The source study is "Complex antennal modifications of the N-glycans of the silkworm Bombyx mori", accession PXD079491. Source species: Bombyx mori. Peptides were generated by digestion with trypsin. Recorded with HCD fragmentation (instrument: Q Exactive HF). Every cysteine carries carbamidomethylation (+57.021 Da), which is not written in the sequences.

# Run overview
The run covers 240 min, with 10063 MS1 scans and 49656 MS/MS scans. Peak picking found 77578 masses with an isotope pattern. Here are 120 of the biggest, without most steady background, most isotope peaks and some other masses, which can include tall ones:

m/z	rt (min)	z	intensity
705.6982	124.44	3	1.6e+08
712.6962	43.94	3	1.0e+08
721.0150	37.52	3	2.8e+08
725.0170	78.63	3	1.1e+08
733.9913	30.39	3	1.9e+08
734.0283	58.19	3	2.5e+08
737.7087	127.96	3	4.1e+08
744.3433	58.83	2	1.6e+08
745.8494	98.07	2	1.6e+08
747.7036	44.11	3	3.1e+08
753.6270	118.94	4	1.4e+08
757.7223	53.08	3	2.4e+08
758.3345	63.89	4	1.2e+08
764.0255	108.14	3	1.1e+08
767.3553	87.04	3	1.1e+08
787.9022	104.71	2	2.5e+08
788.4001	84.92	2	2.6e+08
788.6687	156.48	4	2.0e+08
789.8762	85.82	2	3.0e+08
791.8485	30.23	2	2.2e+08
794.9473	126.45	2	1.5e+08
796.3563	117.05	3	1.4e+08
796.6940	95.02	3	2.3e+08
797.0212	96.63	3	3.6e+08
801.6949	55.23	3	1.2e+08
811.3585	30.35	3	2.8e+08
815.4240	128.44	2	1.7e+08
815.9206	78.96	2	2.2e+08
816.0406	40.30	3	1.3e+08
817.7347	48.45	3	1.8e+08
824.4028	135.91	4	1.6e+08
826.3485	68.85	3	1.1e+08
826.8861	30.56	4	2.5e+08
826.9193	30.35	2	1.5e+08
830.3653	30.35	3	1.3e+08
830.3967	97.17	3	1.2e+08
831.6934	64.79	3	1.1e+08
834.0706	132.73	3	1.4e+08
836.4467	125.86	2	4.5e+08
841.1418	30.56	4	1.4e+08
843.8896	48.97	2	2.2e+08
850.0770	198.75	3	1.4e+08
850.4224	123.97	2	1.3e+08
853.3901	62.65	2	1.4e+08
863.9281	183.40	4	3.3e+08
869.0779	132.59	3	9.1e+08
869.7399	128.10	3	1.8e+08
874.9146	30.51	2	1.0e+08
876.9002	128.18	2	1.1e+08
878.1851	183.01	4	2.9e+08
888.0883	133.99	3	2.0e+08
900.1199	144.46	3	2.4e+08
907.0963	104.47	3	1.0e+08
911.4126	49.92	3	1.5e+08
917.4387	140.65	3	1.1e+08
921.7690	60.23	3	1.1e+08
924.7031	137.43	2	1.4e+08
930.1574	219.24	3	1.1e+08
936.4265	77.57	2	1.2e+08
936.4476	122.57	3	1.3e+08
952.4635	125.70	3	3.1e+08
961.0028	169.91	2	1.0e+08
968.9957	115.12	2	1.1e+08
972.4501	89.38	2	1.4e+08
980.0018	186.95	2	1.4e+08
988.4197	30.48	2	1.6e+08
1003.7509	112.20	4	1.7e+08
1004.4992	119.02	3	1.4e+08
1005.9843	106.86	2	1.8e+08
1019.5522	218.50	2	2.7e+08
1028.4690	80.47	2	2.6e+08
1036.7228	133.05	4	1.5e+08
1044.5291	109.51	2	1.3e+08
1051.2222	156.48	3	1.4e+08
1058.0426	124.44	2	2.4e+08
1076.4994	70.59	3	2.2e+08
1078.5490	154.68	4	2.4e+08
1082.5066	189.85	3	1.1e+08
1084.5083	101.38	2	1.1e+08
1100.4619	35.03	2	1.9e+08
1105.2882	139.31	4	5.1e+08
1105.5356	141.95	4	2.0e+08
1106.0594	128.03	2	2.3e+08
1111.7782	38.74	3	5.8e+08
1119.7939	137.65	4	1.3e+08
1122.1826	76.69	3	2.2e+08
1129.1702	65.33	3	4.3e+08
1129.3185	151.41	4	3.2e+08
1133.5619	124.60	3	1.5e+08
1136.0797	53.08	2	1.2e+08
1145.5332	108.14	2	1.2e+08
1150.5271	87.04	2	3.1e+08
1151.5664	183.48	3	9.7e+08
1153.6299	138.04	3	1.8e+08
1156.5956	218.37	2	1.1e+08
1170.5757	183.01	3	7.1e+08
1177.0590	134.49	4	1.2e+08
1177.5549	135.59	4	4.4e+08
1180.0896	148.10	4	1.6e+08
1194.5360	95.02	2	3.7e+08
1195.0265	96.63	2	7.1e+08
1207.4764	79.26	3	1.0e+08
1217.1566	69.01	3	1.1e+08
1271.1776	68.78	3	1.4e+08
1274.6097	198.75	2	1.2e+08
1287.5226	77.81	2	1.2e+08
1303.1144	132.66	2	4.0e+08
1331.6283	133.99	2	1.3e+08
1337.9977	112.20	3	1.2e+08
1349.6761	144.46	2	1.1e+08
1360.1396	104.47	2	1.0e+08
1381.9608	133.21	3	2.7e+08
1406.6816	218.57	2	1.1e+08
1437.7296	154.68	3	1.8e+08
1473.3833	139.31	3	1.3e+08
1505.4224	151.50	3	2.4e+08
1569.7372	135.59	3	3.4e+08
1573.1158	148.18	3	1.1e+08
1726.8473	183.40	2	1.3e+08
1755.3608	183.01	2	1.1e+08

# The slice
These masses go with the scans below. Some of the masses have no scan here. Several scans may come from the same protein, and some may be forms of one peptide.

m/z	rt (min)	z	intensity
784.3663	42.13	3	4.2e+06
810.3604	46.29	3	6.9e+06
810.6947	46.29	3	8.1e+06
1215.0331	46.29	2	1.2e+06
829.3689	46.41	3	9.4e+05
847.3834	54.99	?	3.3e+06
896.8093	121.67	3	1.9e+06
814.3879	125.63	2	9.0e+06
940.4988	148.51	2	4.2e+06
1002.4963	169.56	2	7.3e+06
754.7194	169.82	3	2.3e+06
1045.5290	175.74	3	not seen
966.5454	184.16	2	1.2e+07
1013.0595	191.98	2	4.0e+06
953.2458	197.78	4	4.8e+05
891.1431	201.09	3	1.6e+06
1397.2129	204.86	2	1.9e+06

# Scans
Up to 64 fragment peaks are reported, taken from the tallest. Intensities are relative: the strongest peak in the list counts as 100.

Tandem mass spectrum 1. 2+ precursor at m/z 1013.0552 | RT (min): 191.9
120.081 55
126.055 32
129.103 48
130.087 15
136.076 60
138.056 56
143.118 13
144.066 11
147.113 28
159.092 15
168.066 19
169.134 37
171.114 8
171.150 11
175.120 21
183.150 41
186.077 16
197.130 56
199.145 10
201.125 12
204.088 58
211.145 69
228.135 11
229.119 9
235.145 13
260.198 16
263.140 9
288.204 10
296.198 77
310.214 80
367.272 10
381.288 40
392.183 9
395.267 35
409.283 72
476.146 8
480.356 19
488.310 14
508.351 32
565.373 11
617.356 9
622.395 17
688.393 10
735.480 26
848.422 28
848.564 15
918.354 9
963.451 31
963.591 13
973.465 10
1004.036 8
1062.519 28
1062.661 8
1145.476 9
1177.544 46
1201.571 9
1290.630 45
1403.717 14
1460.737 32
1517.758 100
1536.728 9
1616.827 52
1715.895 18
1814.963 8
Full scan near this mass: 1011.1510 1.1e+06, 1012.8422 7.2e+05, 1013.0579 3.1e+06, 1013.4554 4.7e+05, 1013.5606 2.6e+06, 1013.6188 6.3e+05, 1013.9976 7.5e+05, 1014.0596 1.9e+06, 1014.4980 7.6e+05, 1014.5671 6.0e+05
Call: LPVVVGGLLDVDCAEDIIK
Reliability: 99%
Interpreted peaks: 147.11 -> y1 | 260.20 -> y2 | 488.31 -> y4 | 617.36 -> y5 | 688.39 -> y6 | 848.42 -> y7 | 963.45 -> y8 | 1062.52 -> y9 | 1177.54 -> y10 | 1290.63 -> y11 | 1403.72 -> y12 | 1460.74 -> y13 | 1517.76 -> y14 | 1616.83 -> y15 | 1715.90 -> y16 | 1814.96 -> y17 | 211.15 -> b2 | 310.21 -> b3 | 409.28 -> b4 | 508.35 -> b5 | 565.37 -> b6 | 622.40 -> b7 | 735.48 -> b8 | 848.56 -> b9 | 963.59 -> b10 | 1062.66 -> b11 | 129.10 -> y1-H2O | 130.09 -> y1-NH3 | 183.15 -> a2 | 381.29 -> a4 | 480.36 -> a5 | 143.12 -> internal GL-CO | 169.13 -> internal PV-CO | 171.11 -> internal GL | 171.15 -> internal VV-CO | 197.13 -> internal PV | 199.15 -> internal VV | 201.13 -> internal LD-CO | 228.14 -> internal GGL | 229.12 -> internal LD | 296.20 -> internal PVV | 395.27 -> internal PVVV | 476.15 -> internal DCAE

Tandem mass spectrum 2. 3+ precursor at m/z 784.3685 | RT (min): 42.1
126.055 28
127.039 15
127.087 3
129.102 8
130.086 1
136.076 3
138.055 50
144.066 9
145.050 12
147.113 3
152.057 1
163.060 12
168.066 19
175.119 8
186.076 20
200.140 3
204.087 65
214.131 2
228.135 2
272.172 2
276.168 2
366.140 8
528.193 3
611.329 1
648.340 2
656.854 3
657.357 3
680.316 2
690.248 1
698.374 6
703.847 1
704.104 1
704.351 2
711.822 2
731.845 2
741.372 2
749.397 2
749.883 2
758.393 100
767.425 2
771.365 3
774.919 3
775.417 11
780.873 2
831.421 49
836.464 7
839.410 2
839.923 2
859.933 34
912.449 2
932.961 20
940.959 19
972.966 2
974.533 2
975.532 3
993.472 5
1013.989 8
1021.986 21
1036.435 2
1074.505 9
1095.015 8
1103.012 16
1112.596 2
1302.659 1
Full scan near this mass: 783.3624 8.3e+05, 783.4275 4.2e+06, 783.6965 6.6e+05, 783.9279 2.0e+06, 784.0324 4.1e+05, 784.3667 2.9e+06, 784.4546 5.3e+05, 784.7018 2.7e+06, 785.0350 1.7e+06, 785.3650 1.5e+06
Call: no peptide assigned

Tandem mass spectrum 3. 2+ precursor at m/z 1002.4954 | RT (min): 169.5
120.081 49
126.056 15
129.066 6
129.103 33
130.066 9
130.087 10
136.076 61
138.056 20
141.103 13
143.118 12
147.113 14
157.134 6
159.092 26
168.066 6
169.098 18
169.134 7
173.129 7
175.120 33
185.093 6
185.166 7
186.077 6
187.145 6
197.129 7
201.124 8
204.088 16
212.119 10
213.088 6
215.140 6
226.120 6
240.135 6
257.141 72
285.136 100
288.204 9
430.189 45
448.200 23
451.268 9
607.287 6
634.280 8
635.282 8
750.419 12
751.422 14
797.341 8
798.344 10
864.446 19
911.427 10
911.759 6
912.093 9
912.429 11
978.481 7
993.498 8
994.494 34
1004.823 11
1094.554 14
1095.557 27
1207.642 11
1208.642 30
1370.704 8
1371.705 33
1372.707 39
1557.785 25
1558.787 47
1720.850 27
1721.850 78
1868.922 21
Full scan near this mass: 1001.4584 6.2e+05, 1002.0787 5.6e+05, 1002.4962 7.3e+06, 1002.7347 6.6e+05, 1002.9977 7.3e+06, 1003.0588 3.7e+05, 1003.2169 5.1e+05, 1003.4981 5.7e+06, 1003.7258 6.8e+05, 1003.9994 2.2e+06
Call: HFYWYLTNEGIEYLR
Reliability: 99%
Interpreted peaks: 175.12 -> y1 | 288.20 -> y2 | 451.27 -> y3 | 750.42 -> y6 | 993.50 -> y8 | 1094.55 -> y9 | 1207.64 -> y10 | 1370.70 -> y11 | 285.14 -> b2 | 448.20 -> b3 | 634.28 -> b4 | 797.34 -> b5 | 430.19 -> b3-H2O | 257.14 -> a2 | 187.15 -> internal LT-CO | 197.13 -> internal LT-H2O | 215.14 -> internal LT | 120.08 -> immonium F | 136.08 -> immonium Y | 159.09 -> immonium W

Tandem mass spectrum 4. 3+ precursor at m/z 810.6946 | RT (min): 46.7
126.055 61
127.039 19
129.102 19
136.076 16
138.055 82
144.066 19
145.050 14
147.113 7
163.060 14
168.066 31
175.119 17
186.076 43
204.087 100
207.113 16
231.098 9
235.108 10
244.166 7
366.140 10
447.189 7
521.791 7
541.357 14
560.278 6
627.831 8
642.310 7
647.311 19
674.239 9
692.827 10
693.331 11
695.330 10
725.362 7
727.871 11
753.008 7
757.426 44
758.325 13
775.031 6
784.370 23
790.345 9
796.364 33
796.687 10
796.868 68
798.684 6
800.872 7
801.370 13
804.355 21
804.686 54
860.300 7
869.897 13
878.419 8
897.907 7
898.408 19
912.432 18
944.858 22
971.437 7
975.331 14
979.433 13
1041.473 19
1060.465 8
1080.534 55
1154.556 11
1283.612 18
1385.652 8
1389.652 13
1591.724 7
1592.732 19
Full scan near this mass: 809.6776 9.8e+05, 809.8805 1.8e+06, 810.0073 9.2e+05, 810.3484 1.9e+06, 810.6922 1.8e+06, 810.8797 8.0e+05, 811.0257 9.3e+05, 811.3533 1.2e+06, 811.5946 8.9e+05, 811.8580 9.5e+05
Call: GDRDDDADDAEPDRETDIRPR selected as M+1
Reliability: 90%
Interpreted peaks: 175.12 -> y1 | 541.36 -> y4 | 757.43 -> y6 | 521.79 -> y8²⁺ | 627.83 -> y10²⁺ | 727.87 -> y12²⁺ | 878.42 -> y15²⁺ | 753.01 -> y19³⁺ | 674.24 -> b6 | 860.30 -> b8 | 975.33 -> b9 | 944.86 -> b17²⁺ | 869.90 -> y15-NH3²⁺ | 804.36 -> parent-H2O³⁺ | 804.69 -> parent-NH3³⁺

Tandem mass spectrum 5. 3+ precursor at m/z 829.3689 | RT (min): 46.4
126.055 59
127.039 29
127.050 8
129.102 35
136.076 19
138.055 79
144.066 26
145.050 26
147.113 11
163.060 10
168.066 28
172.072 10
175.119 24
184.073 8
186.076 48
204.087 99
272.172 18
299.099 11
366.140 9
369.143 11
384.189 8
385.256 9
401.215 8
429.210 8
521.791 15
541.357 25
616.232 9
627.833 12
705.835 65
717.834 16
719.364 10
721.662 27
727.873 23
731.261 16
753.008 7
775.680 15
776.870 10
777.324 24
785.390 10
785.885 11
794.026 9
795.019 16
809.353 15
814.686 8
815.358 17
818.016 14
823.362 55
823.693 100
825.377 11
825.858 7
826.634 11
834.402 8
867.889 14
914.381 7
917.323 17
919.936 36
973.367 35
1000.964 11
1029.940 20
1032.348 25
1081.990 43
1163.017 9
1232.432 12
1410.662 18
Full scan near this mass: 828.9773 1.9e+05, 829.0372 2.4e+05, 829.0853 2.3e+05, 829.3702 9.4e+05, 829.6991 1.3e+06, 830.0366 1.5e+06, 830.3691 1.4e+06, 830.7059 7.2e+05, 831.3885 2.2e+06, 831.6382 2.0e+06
Call: unknown

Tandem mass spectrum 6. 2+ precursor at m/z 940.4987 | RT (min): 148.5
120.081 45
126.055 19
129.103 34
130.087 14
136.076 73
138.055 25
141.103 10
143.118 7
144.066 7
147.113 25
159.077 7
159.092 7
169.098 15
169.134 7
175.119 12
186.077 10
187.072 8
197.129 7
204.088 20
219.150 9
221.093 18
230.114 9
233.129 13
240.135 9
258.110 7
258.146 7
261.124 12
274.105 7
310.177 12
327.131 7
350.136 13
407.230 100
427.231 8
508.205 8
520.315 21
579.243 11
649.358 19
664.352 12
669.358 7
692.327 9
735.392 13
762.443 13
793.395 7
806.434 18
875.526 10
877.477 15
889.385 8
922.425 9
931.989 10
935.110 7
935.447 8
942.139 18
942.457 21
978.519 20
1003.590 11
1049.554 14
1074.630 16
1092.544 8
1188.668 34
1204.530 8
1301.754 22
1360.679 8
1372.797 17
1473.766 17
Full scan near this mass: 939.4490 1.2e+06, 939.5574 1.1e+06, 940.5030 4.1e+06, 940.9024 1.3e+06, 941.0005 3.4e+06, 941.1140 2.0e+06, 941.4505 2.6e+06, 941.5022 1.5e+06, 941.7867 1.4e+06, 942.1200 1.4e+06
Call: YGESAALNAQLIEIPYK
Reliability: 99%
Interpreted peaks: 147.11 -> y1 | 310.18 -> y2 | 407.23 -> y3 | 520.32 -> y4 | 649.36 -> y5 | 762.44 -> y6 | 875.53 -> y7 | 1003.59 -> y8 | 1074.63 -> y9 | 1188.67 -> y10 | 1301.75 -> y11 | 1372.80 -> y12 | 221.09 -> b2 | 350.14 -> b3 | 508.21 -> b5 | 579.24 -> b6 | 692.33 -> b7 | 1360.68 -> b13 | 1473.77 -> b14 | 129.10 -> y1-H2O | 130.09 -> y1-NH3 | 931.99 -> parent-NH3²⁺ | 159.08 -> internal SA | 187.07 -> internal GE | 230.11 -> internal SAA | 233.13 -> internal PY-CO | 261.12 -> internal PY | 274.11 -> internal GES | 427.23 -> internal LNAQ | 136.08 -> immonium Y

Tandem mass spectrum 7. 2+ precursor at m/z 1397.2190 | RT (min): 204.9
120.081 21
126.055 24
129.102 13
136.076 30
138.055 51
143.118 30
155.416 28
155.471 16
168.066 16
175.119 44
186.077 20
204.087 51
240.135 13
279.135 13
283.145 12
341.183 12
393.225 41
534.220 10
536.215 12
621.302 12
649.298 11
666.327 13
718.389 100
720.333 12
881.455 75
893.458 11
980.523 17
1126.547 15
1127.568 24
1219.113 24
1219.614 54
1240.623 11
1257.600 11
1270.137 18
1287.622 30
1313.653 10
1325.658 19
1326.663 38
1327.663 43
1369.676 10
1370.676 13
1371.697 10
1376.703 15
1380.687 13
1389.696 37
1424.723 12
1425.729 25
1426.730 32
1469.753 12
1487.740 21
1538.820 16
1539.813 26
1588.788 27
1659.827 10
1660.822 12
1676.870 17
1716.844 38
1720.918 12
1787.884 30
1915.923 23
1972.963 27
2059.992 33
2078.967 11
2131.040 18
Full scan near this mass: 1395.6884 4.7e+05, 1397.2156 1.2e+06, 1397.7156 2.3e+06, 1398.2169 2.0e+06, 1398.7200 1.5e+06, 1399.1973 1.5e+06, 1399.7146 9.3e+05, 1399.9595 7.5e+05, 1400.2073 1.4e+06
Call: ELNLDESKLNVNGGAIAM(+15.99)GHPVGASGAR
Reliability: 25%
Interpreted peaks: 175.12 -> y1 | 1126.55 -> y12 | 1424.72 -> y16 | 1219.11 -> y25²⁺ | 1369.68 -> b12 | 1426.73 -> b13 | 1720.92 -> b17-H2O | 1219.61 -> y25²⁺ isotope | 1370.68 -> b12 isotope

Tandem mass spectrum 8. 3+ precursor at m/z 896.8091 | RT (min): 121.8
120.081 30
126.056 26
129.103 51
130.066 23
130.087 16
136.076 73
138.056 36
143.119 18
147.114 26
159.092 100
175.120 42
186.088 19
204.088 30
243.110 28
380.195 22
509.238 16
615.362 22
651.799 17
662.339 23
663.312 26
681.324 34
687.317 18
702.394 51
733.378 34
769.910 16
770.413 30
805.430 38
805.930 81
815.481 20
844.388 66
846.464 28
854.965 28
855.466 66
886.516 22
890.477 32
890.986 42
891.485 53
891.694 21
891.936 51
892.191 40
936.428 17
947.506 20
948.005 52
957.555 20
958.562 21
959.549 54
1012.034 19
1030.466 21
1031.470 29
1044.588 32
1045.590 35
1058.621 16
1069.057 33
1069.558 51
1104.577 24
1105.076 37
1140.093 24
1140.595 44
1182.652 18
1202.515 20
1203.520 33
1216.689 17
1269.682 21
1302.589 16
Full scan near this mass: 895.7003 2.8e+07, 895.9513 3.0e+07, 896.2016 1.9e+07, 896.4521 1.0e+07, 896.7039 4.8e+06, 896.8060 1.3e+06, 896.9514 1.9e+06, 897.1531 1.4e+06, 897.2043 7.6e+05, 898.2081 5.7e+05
Call: KGGVVTAGNSSGVNDGAGTVILASEEAVK selected as M+1
Reliability: 75%
Lower-ranked matches: KGGVVTAGNSSGVN(+0.98)DGAGTVILASEEAVK - 10%; KGGVVTAGN(+0.98)SSGVNDGAGTVILASEEAVK - 5%
Either deamidation, or the instrument picked a heavier isotope.
Interpreted peaks for the first candidate: 147.11 -> y1 | 662.34 -> y6 | 733.38 -> y7 | 846.46 -> y8 | 959.55 -> y9 | 1058.62 -> y10 | 1216.69 -> y12 | 129.10 -> y1-H2O | 130.09 -> y1-NH3 | 890.48 -> parent-H2O³⁺

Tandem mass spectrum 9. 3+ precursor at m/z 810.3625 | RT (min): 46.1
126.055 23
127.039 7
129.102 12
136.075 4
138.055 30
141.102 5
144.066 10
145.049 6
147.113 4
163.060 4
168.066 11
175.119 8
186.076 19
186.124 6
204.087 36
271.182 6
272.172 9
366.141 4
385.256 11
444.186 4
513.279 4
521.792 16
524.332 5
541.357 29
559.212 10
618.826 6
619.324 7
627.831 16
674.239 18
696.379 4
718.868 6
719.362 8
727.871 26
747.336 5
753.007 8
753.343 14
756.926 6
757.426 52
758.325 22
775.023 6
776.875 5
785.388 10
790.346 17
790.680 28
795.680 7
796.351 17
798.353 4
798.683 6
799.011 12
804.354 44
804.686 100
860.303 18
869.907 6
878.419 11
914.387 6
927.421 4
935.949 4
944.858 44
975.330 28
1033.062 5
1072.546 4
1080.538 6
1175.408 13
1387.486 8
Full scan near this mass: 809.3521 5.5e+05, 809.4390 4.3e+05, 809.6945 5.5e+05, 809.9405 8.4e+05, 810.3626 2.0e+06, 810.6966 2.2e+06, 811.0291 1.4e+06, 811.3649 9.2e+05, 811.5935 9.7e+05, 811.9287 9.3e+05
Call: GDRDDDADDAEPDRETDIRPR
Reliability: 99%
Interpreted peaks: 175.12 -> y1 | 272.17 -> y2 | 541.36 -> y4 | 271.18 -> y4²⁺ | 757.43 -> y6 | 521.79 -> y8²⁺ | 627.83 -> y10²⁺ | 727.87 -> y12²⁺ | 785.39 -> y13²⁺ | 878.42 -> y15²⁺ | 753.01 -> y19³⁺ | 444.19 -> b4 | 559.21 -> b5 | 674.24 -> b6 | 860.30 -> b8 | 975.33 -> b9 | 1175.41 -> b11 | 1387.49 -> b13 | 944.86 -> b17²⁺ | 524.33 -> y4-NH3 | 513.28 -> y8-NH3²⁺ | 618.83 -> y10-H2O²⁺ | 619.32 -> y10-NH3²⁺ | 718.87 -> y12-H2O²⁺ | 719.36 -> y12-NH3²⁺ | 776.88 -> y13-NH3²⁺ | 869.91 -> y15-NH3²⁺ | 927.42 -> y16-NH3²⁺ | 804.35 -> parent-H2O³⁺ | 804.69 -> parent-NH3³⁺ | 753.34 -> y19³⁺ isotope

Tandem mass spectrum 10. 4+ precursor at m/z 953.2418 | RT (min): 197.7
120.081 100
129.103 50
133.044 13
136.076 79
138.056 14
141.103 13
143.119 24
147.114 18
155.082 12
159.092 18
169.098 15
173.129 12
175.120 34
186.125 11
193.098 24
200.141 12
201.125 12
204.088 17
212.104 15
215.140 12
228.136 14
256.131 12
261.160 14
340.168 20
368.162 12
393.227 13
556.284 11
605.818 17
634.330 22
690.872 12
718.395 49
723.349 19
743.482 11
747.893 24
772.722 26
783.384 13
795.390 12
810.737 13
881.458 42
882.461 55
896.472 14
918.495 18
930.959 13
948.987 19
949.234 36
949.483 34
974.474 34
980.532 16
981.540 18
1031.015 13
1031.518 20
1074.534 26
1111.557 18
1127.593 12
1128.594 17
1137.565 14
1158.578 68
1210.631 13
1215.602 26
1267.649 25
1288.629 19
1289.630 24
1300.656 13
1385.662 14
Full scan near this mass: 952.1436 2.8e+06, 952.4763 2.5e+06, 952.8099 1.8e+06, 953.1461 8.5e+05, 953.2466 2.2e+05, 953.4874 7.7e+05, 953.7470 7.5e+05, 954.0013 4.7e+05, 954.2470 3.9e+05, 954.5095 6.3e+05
Call: FQEHLQLTNVGINPASISFNTLTMESDKFICVR
Reliability: 90%
Interpreted peaks: 175.12 -> y1 | 1385.66 -> y11 | 930.96 -> y15²⁺ | 974.47 -> y16²⁺ | 1031.02 -> y17²⁺ | 1074.53 -> y18²⁺ | 1158.58 -> y20²⁺ | 772.72 -> y20³⁺ | 1215.60 -> y21²⁺ | 810.74 -> y21³⁺ | 1300.66 -> y23²⁺ | 783.38 -> b6 | 896.47 -> b7 | 1111.56 -> b9 | 556.28 -> b9²⁺ | 1210.63 -> b10 | 605.82 -> b10²⁺ | 1267.65 -> b11 | 634.33 -> b11²⁺ | 690.87 -> b12²⁺ | 747.89 -> b13²⁺ | 948.99 -> parent-NH3⁴⁺ | 256.13 -> internal PAS | 120.08 -> immonium F | 133.04 -> immonium C(cam) | 949.23 -> parent-NH3⁴⁺ isotope | 949.48 -> parent-NH3⁴⁺ 2nd isotope | 1031.52 -> y17²⁺ isotope

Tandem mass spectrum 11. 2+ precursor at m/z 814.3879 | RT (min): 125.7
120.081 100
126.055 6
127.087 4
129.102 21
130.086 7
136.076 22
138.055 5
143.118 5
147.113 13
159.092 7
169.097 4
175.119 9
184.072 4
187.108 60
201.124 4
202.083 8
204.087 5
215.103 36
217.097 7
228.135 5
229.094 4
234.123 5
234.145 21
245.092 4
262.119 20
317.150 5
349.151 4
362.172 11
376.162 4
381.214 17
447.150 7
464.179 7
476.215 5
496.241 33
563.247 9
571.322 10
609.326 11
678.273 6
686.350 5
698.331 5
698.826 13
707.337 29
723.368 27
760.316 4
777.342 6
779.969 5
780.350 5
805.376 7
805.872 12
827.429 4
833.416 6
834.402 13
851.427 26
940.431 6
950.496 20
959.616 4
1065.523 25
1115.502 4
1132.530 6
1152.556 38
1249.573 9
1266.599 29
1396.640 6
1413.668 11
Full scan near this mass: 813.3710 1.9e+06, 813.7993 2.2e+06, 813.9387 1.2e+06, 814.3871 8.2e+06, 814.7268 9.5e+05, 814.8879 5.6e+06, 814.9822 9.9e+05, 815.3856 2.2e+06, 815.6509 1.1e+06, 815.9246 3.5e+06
Call: DVFNSDVQNIDFSK
Reliability: 99%
Interpreted peaks: 147.11 -> y1 | 234.15 -> y2 | 381.21 -> y3 | 496.24 -> y4 | 609.33 -> y5 | 723.37 -> y6 | 851.43 -> y7 | 950.50 -> y8 | 1065.52 -> y9 | 1152.56 -> y10 | 1266.60 -> y11 | 1413.67 -> y12 | 707.34 -> y12²⁺ | 215.10 -> b2 | 362.17 -> b3 | 476.22 -> b4 | 563.25 -> b5 | 678.27 -> b6 | 777.34 -> b7 | 1132.53 -> b10 | 129.10 -> y1-H2O | 130.09 -> y1-NH3 | 833.42 -> y7-H2O | 834.40 -> y7-NH3 | 1249.57 -> y11-NH3 | 1396.64 -> y12-NH3 | 698.33 -> y12-H2O²⁺ | 698.83 -> y12-NH3²⁺ | 760.32 -> b7-NH3 | 1115.50 -> b10-NH3 | 187.11 -> a2 | 805.38 -> parent-H2O²⁺ | 805.87 -> parent-NH3²⁺ | 184.07 -> internal NS-H2O | 202.08 -> internal NS | 228.14 -> internal VQ | 234.12 -> internal FN-CO | 262.12 -> internal FN | 349.15 -> internal FNS | 464.18 -> internal FNSD | 120.08 -> immonium F

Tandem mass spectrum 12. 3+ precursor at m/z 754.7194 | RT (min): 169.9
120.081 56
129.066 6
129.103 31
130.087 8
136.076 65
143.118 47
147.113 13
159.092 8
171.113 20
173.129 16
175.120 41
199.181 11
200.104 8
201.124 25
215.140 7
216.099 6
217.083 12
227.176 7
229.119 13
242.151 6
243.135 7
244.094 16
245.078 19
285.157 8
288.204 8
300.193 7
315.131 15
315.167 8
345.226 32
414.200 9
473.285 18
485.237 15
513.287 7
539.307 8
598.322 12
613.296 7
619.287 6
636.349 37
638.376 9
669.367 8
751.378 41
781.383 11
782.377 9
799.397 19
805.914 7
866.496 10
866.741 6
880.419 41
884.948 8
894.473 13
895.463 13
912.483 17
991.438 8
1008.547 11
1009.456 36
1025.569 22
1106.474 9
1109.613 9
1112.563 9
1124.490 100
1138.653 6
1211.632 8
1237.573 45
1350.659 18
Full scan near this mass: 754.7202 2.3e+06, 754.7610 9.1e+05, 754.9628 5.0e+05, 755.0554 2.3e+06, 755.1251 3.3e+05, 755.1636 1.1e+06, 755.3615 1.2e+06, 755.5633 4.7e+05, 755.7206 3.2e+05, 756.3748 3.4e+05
Call: AVNEALNSLLIDEEDYQGLR
Reliability: 99%
Interpreted peaks: 175.12 -> y1 | 288.20 -> y2 | 345.23 -> y3 | 473.29 -> y4 | 636.35 -> y5 | 751.38 -> y6 | 880.42 -> y7 | 1009.46 -> y8 | 1124.49 -> y9 | 1237.57 -> y10 | 619.29 -> y10²⁺ | 1350.66 -> y11 | 171.11 -> b2 | 285.16 -> b3 | 414.20 -> b4 | 485.24 -> b5 | 598.32 -> b6 | 799.40 -> b8 | 912.48 -> b9 | 1025.57 -> b10 | 1138.65 -> b11 | 1106.47 -> y9-H2O | 781.38 -> b8-H2O | 782.38 -> b8-NH3 | 894.47 -> b9-H2O | 895.46 -> b9-NH3 | 1008.55 -> b10-NH3 | 143.12 -> a2 | 173.13 -> internal SL-CO | 199.18 -> internal LL-CO | 201.12 -> internal SL | 216.10 -> internal NE-CO | 217.08 -> internal DE-CO | 227.18 -> internal LL | 229.12 -> internal ID | 244.09 -> internal NE | 245.08 -> internal DE | 315.13 -> internal NEA | 315.17 -> internal LNS | 136.08 -> immonium Y

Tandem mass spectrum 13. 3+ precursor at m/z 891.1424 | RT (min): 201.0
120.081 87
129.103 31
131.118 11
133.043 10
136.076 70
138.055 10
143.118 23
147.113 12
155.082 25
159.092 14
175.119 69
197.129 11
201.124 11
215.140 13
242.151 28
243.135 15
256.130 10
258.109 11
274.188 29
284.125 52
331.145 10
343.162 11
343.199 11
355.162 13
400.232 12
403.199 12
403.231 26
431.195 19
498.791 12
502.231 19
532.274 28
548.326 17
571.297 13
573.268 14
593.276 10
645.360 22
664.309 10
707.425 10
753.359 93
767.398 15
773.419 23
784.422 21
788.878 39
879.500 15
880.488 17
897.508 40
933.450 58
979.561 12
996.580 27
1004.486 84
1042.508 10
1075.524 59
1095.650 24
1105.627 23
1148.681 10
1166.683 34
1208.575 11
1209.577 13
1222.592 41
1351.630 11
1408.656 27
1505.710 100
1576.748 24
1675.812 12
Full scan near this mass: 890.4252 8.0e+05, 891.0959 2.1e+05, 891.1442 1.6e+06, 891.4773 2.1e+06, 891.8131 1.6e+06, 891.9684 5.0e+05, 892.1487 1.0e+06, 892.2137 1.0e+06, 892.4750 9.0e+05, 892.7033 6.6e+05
Call: LQTVLDNIVVAPGEFAACQLEEVR
Reliability: 99%
Interpreted peaks: 175.12 -> y1 | 274.19 -> y2 | 403.23 -> y3 | 532.27 -> y4 | 645.36 -> y5 | 773.42 -> y6 | 933.45 -> y7 | 1004.49 -> y8 | 1075.52 -> y9 | 1222.59 -> y10 | 1351.63 -> y11 | 1408.66 -> y12 | 1505.71 -> y13 | 753.36 -> y13²⁺ | 1576.75 -> y14 | 788.88 -> y14²⁺ | 1675.81 -> y15 | 242.15 -> b2 | 343.20 -> b3 | 784.42 -> b7 | 897.51 -> b8 | 996.58 -> b9 | 1095.65 -> b10 | 1166.68 -> b11 | 767.40 -> b7-NH3 | 879.50 -> b8-H2O | 880.49 -> b8-NH3 | 1148.68 -> b11-H2O | 155.08 -> internal PG | 201.12 -> internal TV | 215.14 -> internal LE-CO | 243.14 -> internal LE | 284.13 -> internal PGE | 343.16 -> internal LDN | 355.16 -> internal APGE | 431.20 -> internal PGEF | 502.23 -> internal PGEFA | 573.27 -> internal PGEFAA | 120.08 -> immonium F | 133.04 -> immonium C(cam)

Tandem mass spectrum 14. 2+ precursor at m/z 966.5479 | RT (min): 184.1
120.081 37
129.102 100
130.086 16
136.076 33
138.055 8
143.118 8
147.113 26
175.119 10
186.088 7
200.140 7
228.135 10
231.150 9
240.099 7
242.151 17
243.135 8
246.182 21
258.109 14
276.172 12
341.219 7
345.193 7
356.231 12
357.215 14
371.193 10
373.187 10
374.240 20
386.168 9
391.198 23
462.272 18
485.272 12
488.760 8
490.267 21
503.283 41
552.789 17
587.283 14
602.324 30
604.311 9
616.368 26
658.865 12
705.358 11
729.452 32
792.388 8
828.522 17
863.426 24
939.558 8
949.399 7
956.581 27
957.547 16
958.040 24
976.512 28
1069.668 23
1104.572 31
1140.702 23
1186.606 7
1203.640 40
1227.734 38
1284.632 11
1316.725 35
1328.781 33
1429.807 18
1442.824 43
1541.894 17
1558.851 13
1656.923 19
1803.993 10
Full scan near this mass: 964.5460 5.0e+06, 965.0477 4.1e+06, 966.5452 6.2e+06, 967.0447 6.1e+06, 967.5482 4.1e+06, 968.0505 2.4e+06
Call: KFDVNTSAIQVLIEQVK
Reliability: 99%
Interpreted peaks: 147.11 -> y1 | 246.18 -> y2 | 374.24 -> y3 | 503.28 -> y4 | 616.37 -> y5 | 729.45 -> y6 | 828.52 -> y7 | 956.58 -> y8 | 1069.67 -> y9 | 1140.70 -> y10 | 1227.73 -> y11 | 1328.78 -> y12 | 1442.82 -> y13 | 1541.89 -> y14 | 1656.92 -> y15 | 1803.99 -> y16 | 276.17 -> b2 | 391.20 -> b3 | 490.27 -> b4 | 604.31 -> b5 | 705.36 -> b6 | 792.39 -> b7 | 863.43 -> b8 | 976.51 -> b9 | 488.76 -> b9²⁺ | 1104.57 -> b10 | 552.79 -> b10²⁺ | 1203.64 -> b11 | 602.32 -> b11²⁺ | 1316.73 -> b12 | 658.87 -> b12²⁺ | 1429.81 -> b13 | 1558.85 -> b14 | 129.10 -> y1-H2O | 130.09 -> y1-NH3 | 356.23 -> y3-H2O | 357.22 -> y3-NH3 | 485.27 -> y4-H2O | 939.56 -> y8-NH3 | 373.19 -> b3-H2O | 587.28 -> b5-NH3 | 1186.61 -> b11-NH3 | 462.27 -> a4 | 957.55 -> parent-H2O²⁺ | 958.04 -> parent-NH3²⁺ | 200.14 -> internal QV-CO | 228.14 -> internal QV | 240.10 -> internal EQ-H2O | 242.15 -> internal IQ | 243.14 -> internal IE | 258.11 -> internal EQ | 341.22 -> internal IQV | 371.19 -> internal IEQ | 120.08 -> immonium F

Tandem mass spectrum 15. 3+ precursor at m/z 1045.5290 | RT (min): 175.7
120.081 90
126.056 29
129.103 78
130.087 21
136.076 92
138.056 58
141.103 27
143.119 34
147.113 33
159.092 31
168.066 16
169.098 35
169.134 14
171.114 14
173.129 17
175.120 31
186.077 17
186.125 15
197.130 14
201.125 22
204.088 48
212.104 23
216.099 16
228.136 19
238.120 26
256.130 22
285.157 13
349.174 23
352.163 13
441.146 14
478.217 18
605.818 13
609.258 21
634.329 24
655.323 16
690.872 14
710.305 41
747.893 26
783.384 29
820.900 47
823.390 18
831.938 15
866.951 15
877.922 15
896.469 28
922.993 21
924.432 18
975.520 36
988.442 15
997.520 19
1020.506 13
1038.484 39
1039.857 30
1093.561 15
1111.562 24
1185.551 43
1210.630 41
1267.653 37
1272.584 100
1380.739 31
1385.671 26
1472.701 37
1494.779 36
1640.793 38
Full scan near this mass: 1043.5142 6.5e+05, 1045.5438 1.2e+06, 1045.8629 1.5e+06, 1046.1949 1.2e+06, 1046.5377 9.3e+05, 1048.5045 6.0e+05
Relative to scan 10, this peptide measures about 675.37 Da lighter. The peaks in common include that scan's b7, b9, b10, b10²⁺, b11, b11²⁺, b12²⁺ and b13²⁺. Moved by the same mass, divided by the ion's charge: scan 10's y11 to 710.31 (y6 here), y20²⁺ to 820.90 (y15²⁺ here), y21²⁺ to 877.92 (y16²⁺ here).
Call: FQEHLQLTNVGINPASISFNTLTMESDK
Reliability: 99%
Interpreted peaks: 147.11 -> y1 | 349.17 -> y3 | 478.22 -> y4 | 609.26 -> y5 | 710.31 -> y6 | 823.39 -> y7 | 924.43 -> y8 | 1038.48 -> y9 | 1185.55 -> y10 | 1272.58 -> y11 | 1385.67 -> y12 | 1472.70 -> y13 | 1640.79 -> y15 | 820.90 -> y15²⁺ | 877.92 -> y16²⁺ | 655.32 -> b5 | 783.38 -> b6 | 896.47 -> b7 | 997.52 -> b8 | 1111.56 -> b9 | 1210.63 -> b10 | 605.82 -> b10²⁺ | 1267.65 -> b11 | 634.33 -> b11²⁺ | 1380.74 -> b12 | 690.87 -> b12²⁺ | 1494.78 -> b13 | 747.89 -> b13²⁺ | 831.94 -> b15²⁺ | 975.52 -> b18²⁺ | 129.10 -> y1-H2O | 130.09 -> y1-NH3 | 922.99 -> b17-H2O²⁺ | 1039.86 -> parent-NH3³⁺ | 141.10 -> internal PA-CO | 143.12 -> internal GI-CO | 169.10 -> internal PA | 171.11 -> internal GI | 173.13 -> internal SI-CO | 201.13 -> internal SI | 212.10 -> internal NP | 216.10 -> internal TN | 228.14 -> internal IN | 238.12 -> internal PAS-H2O | 256.13 -> internal PAS | 285.16 -> internal GIN | 120.08 -> immonium F

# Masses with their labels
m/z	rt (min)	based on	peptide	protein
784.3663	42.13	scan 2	unknown	-
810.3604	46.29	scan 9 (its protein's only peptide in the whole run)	GDRDDDADDAEPDRETDIRPR	Importin N-terminal domain-containing protein (A0A8R2LUL3) (rests on one peptide)
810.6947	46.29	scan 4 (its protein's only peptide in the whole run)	GDRDDDADDAEPDRETDIRPR selected as M+1	Importin N-terminal domain-containing protein (A0A8R2LUL3) (rests on one peptide)
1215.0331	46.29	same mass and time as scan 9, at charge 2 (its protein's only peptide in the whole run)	GDRDDDADDAEPDRETDIRPR	Importin N-terminal domain-containing protein (A0A8R2LUL3) (rests on one peptide)
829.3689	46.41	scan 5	unknown	-
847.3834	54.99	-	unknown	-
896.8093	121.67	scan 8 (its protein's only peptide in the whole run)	KGGVVTAGNSSGVNDGAGTVILASEEAVK selected as M+1 (uncertain)	Uncharacterized protein (A0A8R2C691) (rests on one peptide)
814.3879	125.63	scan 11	DVFNSDVQNIDFSK	Serpin domain-containing protein (A0A8R2R1Y4)
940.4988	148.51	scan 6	YGESAALNAQLIEIPYK	Serpin domain-containing protein (A0A8R2R1Y4)
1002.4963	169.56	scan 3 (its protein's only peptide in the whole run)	HFYWYLTNEGIEYLR	RpS10 (rests on one peptide)
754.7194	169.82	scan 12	AVNEALNSLLIDEEDYQGLR	Clathrin heavy chain (B7XFU6)
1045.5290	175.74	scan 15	FQEHLQLTNVGINPASISFNTLTMESDK	Clathrin heavy chain (B7XFU6)
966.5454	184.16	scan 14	KFDVNTSAIQVLIEQVK	Clathrin heavy chain (B7XFU6)
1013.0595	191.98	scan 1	LPVVVGGLLDVDCAEDIIK	Clathrin heavy chain (B7XFU6)
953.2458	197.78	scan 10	FQEHLQLTNVGINPASISFNTLTMESDKFICVR	Clathrin heavy chain (B7XFU6)
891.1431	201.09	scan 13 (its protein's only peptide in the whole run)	LQTVLDNIVVAPGEFAACQLEEVR	DZF domain-containing protein (A0A8R2R5L7) (rests on one peptide)
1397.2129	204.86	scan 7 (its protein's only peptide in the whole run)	ELNLDESKLNVNGGAIAM(+15.99)GHPVGASGAR (only a guess)	Uncharacterized protein (A0A8R2C691), if the peptide is right (rests on one peptide)

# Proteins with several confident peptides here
- Scans 1, 10, 12, 14 and 15: 5 peptides of Clathrin heavy chain (100233163, B7XFU6). These scans cover residues 9-41, 818-836, 1080-1096 and 1468-1487 of its 1681 residues.
- Scans 6 and 11: 2 peptides of Serpin domain-containing protein (692739, A0A8R2R1Y4). These scans cover residues 130-143 and 225-241 of its 392 residues.